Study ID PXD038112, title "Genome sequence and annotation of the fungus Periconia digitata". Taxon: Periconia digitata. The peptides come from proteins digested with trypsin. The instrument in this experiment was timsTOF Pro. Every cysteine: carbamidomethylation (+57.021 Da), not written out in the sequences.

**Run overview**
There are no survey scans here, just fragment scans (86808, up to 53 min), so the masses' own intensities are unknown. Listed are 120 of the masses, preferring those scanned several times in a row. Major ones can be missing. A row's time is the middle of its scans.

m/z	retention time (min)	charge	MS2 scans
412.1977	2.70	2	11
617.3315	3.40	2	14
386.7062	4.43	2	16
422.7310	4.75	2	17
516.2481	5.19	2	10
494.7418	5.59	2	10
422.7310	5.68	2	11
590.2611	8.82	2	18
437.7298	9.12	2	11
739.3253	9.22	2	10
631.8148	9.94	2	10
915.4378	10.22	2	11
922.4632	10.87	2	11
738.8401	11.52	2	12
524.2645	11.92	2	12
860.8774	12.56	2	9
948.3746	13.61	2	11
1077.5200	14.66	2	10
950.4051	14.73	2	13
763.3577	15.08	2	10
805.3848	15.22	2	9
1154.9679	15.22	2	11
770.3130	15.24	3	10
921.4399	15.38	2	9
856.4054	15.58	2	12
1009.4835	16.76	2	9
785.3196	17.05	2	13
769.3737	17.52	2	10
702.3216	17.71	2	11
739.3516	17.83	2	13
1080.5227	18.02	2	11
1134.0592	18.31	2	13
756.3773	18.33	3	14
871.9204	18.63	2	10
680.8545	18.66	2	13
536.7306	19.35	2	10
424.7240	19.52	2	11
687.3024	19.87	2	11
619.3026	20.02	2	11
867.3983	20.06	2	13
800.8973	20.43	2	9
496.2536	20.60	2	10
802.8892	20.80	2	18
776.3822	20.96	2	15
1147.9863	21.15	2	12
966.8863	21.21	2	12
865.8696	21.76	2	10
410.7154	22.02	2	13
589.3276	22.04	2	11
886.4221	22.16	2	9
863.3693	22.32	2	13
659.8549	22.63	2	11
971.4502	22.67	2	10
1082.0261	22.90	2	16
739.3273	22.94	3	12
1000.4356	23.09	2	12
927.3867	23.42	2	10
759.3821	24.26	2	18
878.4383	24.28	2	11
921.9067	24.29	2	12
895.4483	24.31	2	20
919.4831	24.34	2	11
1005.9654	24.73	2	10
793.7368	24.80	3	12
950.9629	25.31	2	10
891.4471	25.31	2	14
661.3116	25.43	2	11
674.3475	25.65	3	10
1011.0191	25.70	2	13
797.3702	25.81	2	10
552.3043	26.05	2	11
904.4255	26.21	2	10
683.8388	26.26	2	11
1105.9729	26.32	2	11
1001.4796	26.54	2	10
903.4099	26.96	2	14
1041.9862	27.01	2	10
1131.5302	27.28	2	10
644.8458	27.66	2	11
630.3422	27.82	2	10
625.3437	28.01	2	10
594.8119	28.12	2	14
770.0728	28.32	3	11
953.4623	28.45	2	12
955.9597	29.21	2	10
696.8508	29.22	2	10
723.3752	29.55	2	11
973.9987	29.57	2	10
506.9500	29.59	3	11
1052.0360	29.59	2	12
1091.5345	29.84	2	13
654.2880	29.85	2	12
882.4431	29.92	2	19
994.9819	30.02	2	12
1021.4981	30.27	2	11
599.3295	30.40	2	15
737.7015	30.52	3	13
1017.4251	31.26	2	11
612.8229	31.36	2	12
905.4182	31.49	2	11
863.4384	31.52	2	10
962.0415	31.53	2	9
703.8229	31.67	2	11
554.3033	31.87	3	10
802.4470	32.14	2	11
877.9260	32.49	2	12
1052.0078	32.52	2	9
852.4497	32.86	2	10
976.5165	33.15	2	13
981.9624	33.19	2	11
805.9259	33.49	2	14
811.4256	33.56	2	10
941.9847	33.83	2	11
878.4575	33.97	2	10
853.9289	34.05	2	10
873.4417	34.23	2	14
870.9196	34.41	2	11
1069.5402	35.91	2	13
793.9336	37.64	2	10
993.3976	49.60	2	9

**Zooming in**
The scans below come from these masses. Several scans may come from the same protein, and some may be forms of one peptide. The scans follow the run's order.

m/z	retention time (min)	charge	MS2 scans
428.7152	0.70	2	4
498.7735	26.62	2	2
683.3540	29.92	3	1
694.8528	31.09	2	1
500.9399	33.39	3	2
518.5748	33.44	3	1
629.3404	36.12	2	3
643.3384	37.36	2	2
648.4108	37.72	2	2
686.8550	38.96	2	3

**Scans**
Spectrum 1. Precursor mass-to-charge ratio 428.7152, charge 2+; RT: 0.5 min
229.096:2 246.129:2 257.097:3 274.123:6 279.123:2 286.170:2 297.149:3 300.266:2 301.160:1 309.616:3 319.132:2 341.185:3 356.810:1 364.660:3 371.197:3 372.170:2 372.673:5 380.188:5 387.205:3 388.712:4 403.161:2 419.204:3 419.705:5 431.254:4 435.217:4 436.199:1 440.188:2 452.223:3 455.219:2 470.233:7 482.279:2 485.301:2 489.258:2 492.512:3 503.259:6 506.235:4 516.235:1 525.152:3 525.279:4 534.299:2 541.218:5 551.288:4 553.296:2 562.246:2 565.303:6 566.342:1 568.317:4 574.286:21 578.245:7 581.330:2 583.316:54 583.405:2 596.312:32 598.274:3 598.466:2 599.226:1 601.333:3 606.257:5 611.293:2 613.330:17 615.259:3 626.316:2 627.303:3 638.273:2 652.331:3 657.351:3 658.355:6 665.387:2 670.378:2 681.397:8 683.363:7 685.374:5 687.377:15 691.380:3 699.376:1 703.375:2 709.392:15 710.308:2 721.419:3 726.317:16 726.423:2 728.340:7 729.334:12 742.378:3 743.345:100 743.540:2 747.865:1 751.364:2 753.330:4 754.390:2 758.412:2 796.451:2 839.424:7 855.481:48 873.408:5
Annotation: y4+ 470.233, y5+ 583.316, y6+ 743.345, b2+ 274.123, b3+ 387.205, y4-H2O+ 452.223, y5-H2O+ 565.303, y6-NH3+ 726.317, a2+ 246.129, LEH internal 380.188, CLE internal 403.161
Candidates:
1. LCLEHGK | 0.65
Source protein: Plasma membrane ATPase (PDIGIT_LOCUS4221, A0A9W4U9B9), if the peptide is right

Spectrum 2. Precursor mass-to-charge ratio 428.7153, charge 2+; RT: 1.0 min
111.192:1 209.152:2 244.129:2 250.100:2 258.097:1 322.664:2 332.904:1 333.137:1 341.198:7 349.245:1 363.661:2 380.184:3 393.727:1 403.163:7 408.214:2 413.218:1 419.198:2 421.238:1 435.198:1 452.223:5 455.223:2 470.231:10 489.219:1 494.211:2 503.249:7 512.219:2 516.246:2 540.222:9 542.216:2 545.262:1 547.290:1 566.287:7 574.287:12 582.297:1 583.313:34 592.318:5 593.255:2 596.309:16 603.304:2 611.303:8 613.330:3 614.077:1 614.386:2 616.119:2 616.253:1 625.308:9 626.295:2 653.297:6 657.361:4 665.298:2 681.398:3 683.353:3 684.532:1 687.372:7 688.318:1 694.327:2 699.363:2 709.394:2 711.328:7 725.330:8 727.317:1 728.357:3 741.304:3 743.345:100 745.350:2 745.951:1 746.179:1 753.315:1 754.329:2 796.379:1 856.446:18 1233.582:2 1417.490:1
Annotation: y3+ 341.198, y4+ 470.231, y5+ 583.313, y6+ 743.345, b4+ 516.246, b5+ 653.297, y4-H2O+ 452.223, y5-NH3+ 566.287, y6-H2O+ 725.330, y6-NH3++ 363.661, a5+ 625.308, CLE internal 403.163, CLEH internal 540.222
Candidates:
1. LCLEHGK | 0.95
Source protein: Plasma membrane ATPase (PDIGIT_LOCUS4221, A0A9W4U9B9)

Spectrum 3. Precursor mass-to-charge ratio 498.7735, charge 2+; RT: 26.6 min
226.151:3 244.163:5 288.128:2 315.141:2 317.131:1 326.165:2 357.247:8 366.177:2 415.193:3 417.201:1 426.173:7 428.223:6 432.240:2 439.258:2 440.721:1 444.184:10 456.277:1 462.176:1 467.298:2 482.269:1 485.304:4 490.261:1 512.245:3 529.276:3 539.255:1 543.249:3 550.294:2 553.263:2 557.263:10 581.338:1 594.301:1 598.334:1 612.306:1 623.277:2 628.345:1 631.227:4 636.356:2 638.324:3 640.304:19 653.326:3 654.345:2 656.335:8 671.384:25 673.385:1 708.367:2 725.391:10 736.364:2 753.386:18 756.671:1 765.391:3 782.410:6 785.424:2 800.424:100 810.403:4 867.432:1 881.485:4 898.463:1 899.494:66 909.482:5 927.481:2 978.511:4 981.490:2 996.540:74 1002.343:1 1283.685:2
Annotation: y2+ 244.163, y3+ 357.247, y4+ 485.304, y5+ 671.384, y6+ 800.424, y7+ 899.494, b3+ 326.165, b4+ 512.245, b5+ 640.304, b6+ 753.386, y2-H2O+ 226.151, y6-H2O+ 782.410, y7-H2O+ 881.485, b5-NH3+ 623.277, b6-NH3+ 736.364, a5+ 612.306, a6+ 725.391, p-NH3++ 490.261, p+ 996.540, WQ internal 315.141, VEW internal 415.193, EWQ-H2O internal 426.173, WQL internal 428.223, EWQ internal 444.184, VEWQ internal 543.249, EWQL internal 557.263
Candidates:
1. PVEWQLPK | 0.99
Source protein: Plasma membrane ATPase (PDIGIT_LOCUS4221, A0A9W4U9B9)

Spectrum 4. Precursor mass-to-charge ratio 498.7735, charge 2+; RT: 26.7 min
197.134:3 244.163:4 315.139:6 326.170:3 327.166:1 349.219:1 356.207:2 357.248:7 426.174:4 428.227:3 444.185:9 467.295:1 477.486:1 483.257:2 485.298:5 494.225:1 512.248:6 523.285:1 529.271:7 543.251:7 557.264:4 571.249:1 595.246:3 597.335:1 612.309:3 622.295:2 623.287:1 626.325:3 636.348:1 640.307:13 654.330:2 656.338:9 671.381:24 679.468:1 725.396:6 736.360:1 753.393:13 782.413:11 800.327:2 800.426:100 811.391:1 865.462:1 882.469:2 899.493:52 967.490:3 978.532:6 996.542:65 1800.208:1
The same precursor as scan 3 and at about the same time. Shared peaks include scan 3's b4+, b5+, b6+, y2+, y3+, y5+, y6+ and y7+.
Annotation: y2+ 244.163, y3+ 357.248, y5+ 671.381, y6+ 800.426, y7+ 899.493, b3+ 326.170, b4+ 512.248, b5+ 640.307, b6+ 753.393, y4-H2O+ 467.295, y6-H2O+ 782.413, y7-NH3+ 882.469, b5-H2O+ 622.295, b6-NH3+ 736.360, a5+ 612.309, a6+ 725.396, p+ 996.542, EWQ-H2O internal 426.174, WQL internal 428.227, EWQ internal 444.185, VEWQ internal 543.251
Candidates:
1. PVEWQLPK | 0.99
Source protein: Plasma membrane ATPase (PDIGIT_LOCUS4221, A0A9W4U9B9)

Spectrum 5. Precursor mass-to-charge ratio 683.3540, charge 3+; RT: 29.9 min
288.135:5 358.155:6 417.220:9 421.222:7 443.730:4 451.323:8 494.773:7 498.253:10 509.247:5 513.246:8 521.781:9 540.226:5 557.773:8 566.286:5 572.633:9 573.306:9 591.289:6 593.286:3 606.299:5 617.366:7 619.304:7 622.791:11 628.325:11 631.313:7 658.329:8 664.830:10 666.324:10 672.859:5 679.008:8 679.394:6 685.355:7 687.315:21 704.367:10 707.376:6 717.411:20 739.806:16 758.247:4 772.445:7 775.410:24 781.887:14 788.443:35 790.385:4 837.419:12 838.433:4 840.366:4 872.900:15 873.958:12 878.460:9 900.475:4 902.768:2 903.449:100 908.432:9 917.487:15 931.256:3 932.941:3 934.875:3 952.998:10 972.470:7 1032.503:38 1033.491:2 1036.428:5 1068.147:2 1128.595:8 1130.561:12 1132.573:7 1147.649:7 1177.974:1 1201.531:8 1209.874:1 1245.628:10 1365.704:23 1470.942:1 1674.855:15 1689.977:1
Annotation: y6+ 717.411, y7+ 788.443, y8+ 917.487, y9+ 1032.503, y10++ 573.306, y12++ 672.859, b7+ 704.367, b8+ 775.410, b9+ 903.449, b11++ 566.286, b13++ 666.324, b16++ 837.419, y8-NH3+ 900.475, y10-NH3+ 1128.595, y11-H2O++ 628.325, b9-NH3++ 443.730, b11-NH3++ 557.773, b17-NH3++ 878.460, LDE internal 358.155
Candidates:
1. IGEHAPVAQLDEATQLVEK | 0.90
Source protein: Dehydroquinate synthase-like protein (PDIGIT_LOCUS10330, A0A9W4XTN8)

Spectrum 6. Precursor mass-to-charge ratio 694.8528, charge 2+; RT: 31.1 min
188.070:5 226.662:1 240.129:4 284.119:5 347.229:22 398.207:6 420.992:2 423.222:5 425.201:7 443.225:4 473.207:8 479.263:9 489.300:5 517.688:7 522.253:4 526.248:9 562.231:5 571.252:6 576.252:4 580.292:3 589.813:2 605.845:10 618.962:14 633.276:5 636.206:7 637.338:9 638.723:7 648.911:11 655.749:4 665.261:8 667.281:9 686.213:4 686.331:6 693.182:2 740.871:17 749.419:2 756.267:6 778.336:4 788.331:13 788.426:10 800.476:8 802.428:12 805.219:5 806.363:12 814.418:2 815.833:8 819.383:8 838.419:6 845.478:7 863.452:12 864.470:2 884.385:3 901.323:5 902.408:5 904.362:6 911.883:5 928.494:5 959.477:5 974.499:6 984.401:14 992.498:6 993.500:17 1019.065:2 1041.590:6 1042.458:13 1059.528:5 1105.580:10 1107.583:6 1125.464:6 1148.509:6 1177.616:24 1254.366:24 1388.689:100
Annotation: y3+ 347.229, y5+ 489.300, y7+ 749.419, y8+ 863.452, y9+ 992.498, y10+ 1105.580, y12++ 637.338, b3+ 284.119, b5+ 526.248, b10+ 1042.458, y8-H2O++ 423.222, y9-CH4SO+ 928.494, y9-H2O+ 974.499, y10-CH4SO+ 1041.590, y11-NH3++ 580.292, p-NH3++ 686.331, p+ 1388.689
Candidates:
1. DPAIENM[Oxidation]IAALSK | 0.90
Source protein: Plasma membrane ATPase (PDIGIT_LOCUS4221, A0A9W4U9B9)

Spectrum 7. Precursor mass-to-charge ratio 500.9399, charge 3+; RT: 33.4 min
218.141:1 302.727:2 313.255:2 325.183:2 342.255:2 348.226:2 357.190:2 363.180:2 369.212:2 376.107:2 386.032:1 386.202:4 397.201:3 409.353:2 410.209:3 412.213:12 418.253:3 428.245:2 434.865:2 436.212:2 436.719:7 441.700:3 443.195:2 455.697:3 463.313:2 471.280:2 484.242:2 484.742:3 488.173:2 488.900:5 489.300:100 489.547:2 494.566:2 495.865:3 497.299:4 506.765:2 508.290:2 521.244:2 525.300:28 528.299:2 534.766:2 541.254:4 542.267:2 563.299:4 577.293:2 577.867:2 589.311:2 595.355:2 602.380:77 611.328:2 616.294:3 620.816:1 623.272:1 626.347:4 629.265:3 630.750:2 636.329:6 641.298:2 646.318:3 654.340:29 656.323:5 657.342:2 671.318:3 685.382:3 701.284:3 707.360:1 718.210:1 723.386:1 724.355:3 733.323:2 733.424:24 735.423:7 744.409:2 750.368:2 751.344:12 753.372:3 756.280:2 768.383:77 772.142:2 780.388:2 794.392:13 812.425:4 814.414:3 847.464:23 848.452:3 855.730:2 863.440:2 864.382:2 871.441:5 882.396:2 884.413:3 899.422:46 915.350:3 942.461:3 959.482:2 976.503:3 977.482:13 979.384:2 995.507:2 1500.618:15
Annotation: y5+ 489.300, y6+ 602.380, y7+ 733.424, y8+ 847.464, y9+ 976.503, b4+ 412.213, b5+ 525.300, b6+ 654.340, b7+ 768.383, b8+ 899.422, y9-NH3+ 959.482, b6-H2O+ 636.329, b7-H2O+ 750.368, b8-NH3+ 882.396, b8-NH3++ 441.700, a6+ 626.347
Candidates:
1. KDPAIENMIAALSK | 0.90
Source protein: Plasma membrane ATPase (PDIGIT_LOCUS4221, A0A9W4U9B9)

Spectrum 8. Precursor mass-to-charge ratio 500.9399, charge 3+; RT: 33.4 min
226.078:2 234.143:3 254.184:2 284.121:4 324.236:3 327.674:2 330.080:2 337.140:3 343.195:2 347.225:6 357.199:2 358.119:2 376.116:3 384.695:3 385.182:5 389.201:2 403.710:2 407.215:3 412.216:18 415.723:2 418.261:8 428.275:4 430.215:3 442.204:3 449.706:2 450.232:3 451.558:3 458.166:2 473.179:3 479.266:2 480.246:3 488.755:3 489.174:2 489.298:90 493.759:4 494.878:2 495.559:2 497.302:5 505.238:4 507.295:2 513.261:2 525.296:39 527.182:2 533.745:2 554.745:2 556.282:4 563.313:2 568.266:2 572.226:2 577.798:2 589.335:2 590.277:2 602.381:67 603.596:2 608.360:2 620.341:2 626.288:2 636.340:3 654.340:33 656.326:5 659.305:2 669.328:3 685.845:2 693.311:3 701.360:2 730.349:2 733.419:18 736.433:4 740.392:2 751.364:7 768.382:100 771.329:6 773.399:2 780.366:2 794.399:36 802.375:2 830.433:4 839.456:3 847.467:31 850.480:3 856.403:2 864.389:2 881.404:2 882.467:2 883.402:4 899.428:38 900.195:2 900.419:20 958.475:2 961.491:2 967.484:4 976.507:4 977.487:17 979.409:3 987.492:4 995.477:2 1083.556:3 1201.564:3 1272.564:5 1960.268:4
The same precursor as scan 7 and at about the same time. Shared peaks include scan 7's b6+, b7+, b8+, y5+, y6+, y7+, y8+ and y9+.
Annotation: y2+ 234.143, y3+ 347.225, y4+ 418.261, y5+ 489.298, y6+ 602.381, y7+ 733.419, y8+ 847.467, y9+ 976.507, y9++ 488.755, b4+ 412.216, b5+ 525.296, b6+ 654.340, b6++ 327.674, b7+ 768.382, b7++ 384.695, b8+ 899.428, b10+ 1083.556, b11++ 577.798, y8-NH3+ 830.433, y8-NH3++ 415.723, y9-NH3++ 480.246, y12-H2O++ 620.341, b5-H2O+ 507.295, b6-H2O+ 636.340, b7-NH3+ 751.364, b8-H2O+ 881.404, b9-NH3+ 995.477, b13-NH3++ 669.328, a5+ 497.302, a7+ 740.392, DPA internal 284.121, AALS internal 343.195
Candidates:
1. KDPAIENMIAALSK | 0.99
Source protein: Plasma membrane ATPase (PDIGIT_LOCUS4221, A0A9W4U9B9)

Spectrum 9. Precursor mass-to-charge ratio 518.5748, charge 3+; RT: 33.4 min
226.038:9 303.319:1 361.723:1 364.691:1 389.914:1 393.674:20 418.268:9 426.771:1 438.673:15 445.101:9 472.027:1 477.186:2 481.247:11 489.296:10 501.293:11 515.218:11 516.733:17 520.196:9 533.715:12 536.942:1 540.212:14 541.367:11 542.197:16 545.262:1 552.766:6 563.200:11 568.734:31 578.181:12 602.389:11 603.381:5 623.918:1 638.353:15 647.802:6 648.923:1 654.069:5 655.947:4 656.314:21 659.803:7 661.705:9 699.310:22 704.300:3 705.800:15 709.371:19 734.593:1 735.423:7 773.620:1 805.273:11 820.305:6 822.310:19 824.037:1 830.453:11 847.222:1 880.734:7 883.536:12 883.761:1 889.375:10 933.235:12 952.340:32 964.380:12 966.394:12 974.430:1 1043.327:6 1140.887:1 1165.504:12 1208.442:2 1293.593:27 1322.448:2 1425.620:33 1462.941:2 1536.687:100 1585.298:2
Annotation: y4+ 418.268, y5+ 489.296, y6+ 602.389, y9++ 515.218, y13+ 1425.620, b8+ 952.340, b10++ 568.734, b13++ 704.300, y8-NH3+ 830.453, y12-NH3+ 1293.593, PAIE[Cation:Fe]N internal 578.181
Candidates:
1. KDPAIENMIAALSK and an iron(III) ion in place of three protons (+52.911 Da), position not fixed by the fragments | 0.40
Source protein: Plasma membrane ATPase (PDIGIT_LOCUS4221, A0A9W4U9B9), if the peptide is right

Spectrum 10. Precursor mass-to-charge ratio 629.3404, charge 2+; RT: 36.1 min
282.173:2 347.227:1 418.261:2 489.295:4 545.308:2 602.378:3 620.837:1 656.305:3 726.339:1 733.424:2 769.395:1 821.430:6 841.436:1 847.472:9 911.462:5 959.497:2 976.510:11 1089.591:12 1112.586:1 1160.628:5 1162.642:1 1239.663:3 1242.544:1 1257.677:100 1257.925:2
Compared with scan 7, this peptide measures about 243.13 Da lighter. Recurring here: that scan's y5+, y6+, y7+, y8+ and y9+. Shifted by that mass: that scan's b8+ to 656.305 (b6+ here).
Annotation: y3+ 347.227, y4+ 418.261, y5+ 489.295, y6+ 602.378, y7+ 733.424, y8+ 847.472, y9+ 976.510, y10+ 1089.591, y11+ 1160.628, b6+ 656.305, b7+ 769.395, b9+ 911.462, p-NH3++ 620.837, p+ 1257.677
Candidates:
1. PAIENMIAALSK | 0.99
Source protein: Plasma membrane ATPase (PDIGIT_LOCUS4221, A0A9W4U9B9)

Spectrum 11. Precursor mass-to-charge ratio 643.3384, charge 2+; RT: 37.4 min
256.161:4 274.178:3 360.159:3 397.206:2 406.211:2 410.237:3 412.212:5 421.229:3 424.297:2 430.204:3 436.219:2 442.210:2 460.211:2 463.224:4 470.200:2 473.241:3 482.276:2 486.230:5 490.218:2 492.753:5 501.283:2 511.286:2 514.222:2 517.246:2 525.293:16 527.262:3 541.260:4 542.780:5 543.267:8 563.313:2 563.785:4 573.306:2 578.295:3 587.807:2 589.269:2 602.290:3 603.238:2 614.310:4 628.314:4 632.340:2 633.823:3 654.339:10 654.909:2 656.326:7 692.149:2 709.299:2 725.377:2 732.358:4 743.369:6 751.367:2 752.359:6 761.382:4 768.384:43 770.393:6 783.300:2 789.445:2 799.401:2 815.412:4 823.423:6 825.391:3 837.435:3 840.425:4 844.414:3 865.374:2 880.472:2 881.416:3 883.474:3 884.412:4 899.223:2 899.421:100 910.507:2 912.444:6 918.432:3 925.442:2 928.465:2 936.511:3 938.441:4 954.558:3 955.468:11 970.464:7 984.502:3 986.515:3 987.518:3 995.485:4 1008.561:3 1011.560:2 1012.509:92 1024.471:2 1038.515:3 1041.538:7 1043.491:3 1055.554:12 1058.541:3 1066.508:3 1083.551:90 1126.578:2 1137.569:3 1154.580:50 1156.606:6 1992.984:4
Compared with scan 7, this peptide measures about 215.14 Da lighter. Recurring here: that scan's b4+, b5+, b6+, b7+ and b8+. Moved by the same mass: scan 7's y8+ to 632.340 (y6+ here), y9+ to 761.382 (y7+ here).
Annotation: y3+ 274.178, y6+ 632.340, y7+ 761.382, b4+ 412.212, b5+ 525.293, b6+ 654.339, b7+ 768.384, b8+ 899.421, b9+ 1012.509, b10+ 1083.551, b11+ 1154.580, y7-H2O+ 743.369, y9-NH3+ 928.465, b7-NH3+ 751.367, b8-H2O+ 881.416, b9-NH3+ 995.485, b10-NH3+ 1066.508, b11-NH3+ 1137.569, a10+ 1055.554, a11+ 1126.578, DPAI internal 397.206
Candidates:
1. KDPAIENMIAAL | 0.99
Source protein: Plasma membrane ATPase (PDIGIT_LOCUS4221, A0A9W4U9B9)

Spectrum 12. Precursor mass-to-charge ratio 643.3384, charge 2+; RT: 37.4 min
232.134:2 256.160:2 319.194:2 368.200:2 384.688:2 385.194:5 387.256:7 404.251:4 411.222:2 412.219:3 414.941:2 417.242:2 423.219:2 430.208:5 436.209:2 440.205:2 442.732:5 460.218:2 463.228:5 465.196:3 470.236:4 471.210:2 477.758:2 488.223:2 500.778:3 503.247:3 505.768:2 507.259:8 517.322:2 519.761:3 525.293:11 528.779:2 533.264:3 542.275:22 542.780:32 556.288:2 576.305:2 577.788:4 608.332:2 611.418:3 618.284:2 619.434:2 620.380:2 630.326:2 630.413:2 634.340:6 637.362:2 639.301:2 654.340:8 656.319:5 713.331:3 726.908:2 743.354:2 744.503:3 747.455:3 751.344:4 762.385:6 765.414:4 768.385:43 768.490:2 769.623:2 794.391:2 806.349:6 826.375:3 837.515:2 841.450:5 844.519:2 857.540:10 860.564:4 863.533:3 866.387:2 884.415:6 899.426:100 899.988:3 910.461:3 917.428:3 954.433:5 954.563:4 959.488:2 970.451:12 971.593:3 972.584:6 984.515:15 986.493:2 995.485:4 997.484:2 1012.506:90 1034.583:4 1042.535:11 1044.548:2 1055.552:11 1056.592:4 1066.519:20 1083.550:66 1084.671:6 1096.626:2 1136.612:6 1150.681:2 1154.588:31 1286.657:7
Same precursor as scan 11 and at about the same time. Shared peaks include scan 11's b4+, b5+, b6+, b7+, b8+, b9+, b10+ and b11+.
Annotation: y4+ 387.256, y10+ 1042.535, b4+ 412.219, b5+ 525.293, b6+ 654.340, b7+ 768.385, b7++ 384.688, b8+ 899.426, b9+ 1012.506, b10+ 1083.550, b10++ 542.275, b11+ 1154.588, b11++ 577.788, b7-NH3+ 751.344, b9-NH3+ 995.485, b10-NH3+ 1066.519, b10-H2O++ 533.264, a9+ 984.515, a10+ 1055.552, p-H2O++ 634.340, PAIE internal 411.222, NMIA internal 430.208
Candidates:
1. KDPAIENMIAAL | 0.99
Source protein: Plasma membrane ATPase (PDIGIT_LOCUS4221, A0A9W4U9B9)

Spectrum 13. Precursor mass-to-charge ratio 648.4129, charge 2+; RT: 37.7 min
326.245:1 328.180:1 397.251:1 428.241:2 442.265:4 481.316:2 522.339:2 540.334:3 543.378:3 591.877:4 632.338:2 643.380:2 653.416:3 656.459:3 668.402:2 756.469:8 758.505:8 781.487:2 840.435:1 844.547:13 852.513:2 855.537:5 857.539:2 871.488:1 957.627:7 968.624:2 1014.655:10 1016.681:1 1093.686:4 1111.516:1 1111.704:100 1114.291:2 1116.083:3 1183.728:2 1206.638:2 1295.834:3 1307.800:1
Annotation: y5+ 543.378, y6+ 656.459, y8+ 844.547, y9+ 957.627, y10+ 1014.655, y11+ 1111.704, y12++ 591.877, b9+ 852.513, y11-H2O+ 1093.686
Candidates:
1. LAPGLSTIVLAIK | 0.99
Source protein: Plasma membrane ATPase (PDIGIT_LOCUS4221, A0A9W4U9B9)

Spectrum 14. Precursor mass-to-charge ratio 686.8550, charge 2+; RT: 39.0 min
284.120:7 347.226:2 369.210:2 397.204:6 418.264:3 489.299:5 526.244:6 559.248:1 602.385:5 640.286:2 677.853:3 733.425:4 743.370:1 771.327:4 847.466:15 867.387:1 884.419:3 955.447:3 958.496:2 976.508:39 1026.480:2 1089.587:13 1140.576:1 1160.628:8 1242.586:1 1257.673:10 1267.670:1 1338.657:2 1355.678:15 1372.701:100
Against scan 6, the neutral mass is about 16.00 Da lighter. Recurring here: scan 6's b3+, b5+, y3+ and y5+. Moved by the same mass: that scan's b10+ to 1026.480, y7+ to 733.425, y8+ to 847.466, y9+ to 976.508, y10+ to 1089.587.
Annotation: y3+ 347.226, y4+ 418.264, y5+ 489.299, y6+ 602.385, y7+ 733.425, y8+ 847.466, y9+ 976.508, y10+ 1089.587, y11+ 1160.628, y12+ 1257.673, b3+ 284.120, b4+ 397.204, b5+ 526.244, b6+ 640.286, b7+ 771.327, b8+ 884.419, b9+ 955.447, b10+ 1026.480, y9-H2O+ 958.496, b8-NH3+ 867.387, a4+ 369.210, p-H2O++ 677.853, p+ 1372.701
Candidates:
1. DPAIENMIAALSK | 0.99
Source protein: Plasma membrane ATPase (PDIGIT_LOCUS4221, A0A9W4U9B9)

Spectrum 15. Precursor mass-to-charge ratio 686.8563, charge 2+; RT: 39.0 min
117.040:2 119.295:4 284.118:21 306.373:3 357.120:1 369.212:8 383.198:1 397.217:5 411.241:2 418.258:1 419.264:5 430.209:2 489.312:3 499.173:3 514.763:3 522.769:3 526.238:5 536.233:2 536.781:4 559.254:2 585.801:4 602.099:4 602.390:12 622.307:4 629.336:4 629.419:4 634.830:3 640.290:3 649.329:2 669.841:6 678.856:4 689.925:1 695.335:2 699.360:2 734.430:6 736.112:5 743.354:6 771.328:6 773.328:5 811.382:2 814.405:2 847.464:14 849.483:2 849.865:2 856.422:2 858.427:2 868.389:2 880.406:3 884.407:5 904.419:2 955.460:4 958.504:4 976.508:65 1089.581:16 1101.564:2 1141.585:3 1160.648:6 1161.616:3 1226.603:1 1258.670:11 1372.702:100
The same precursor as scan 14 and at about the same time. Recurring here: that scan's b8+, b9+, y4+, y6+, y8+, y9+, y10+ and y11+.
Annotation: y4+ 418.258, y5+ 489.312, y6+ 602.390, y8+ 847.464, y9+ 976.508, y10+ 1089.581, y11+ 1160.648, y12++ 629.336, b3+ 284.118, b5+ 526.238, b6+ 640.290, b7+ 771.328, b8+ 884.407, b9+ 955.460, b12+ 1226.603, y9-H2O+ 958.504, y10-NH3++ 536.781, a8+ 856.422, p+ 1372.702, NMIA internal 430.209
Candidates:
1. DPAIENMIAALSK | 0.99
Source protein: Plasma membrane ATPase (PDIGIT_LOCUS4221, A0A9W4U9B9)

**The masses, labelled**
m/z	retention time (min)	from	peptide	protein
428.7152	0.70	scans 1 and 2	LCLEHGK	Plasma membrane ATPase (A0A9W4U9B9)
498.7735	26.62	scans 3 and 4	PVEWQLPK	Plasma membrane ATPase (A0A9W4U9B9)
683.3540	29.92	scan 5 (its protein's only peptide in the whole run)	IGEHAPVAQLDEATQLVEK	Dehydroquinate synthase-like protein (A0A9W4XTN8) (rests on one peptide)
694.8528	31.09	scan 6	DPAIENM[Oxidation]IAALSK	Plasma membrane ATPase (A0A9W4U9B9)
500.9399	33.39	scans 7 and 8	KDPAIENMIAALSK	Plasma membrane ATPase (A0A9W4U9B9)
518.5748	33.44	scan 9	KDPAIENMIAALSK with an iron(III) ion in place of three protons (+52.911 Da) (unlocalised) (only a guess)	Plasma membrane ATPase (A0A9W4U9B9), if the peptide is right
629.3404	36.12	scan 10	PAIENMIAALSK	Plasma membrane ATPase (A0A9W4U9B9)
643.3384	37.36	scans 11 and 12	KDPAIENMIAAL	Plasma membrane ATPase (A0A9W4U9B9)
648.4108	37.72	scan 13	LAPGLSTIVLAIK	Plasma membrane ATPase (A0A9W4U9B9)
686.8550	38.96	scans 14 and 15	DPAIENMIAALSK	Plasma membrane ATPase (A0A9W4U9B9)

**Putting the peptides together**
- Scans 2, 3, 4, 6, 7, 8, 10, 11, 12, 13, 14 and 15: 7 peptides of Plasma membrane ATPase (PDIGIT_LOCUS4221, A0A9W4U9B9). These scans cover residues 719-731, 799-806 and 957-977 of its 998 residues. Scans 1 and 9 may belong here too.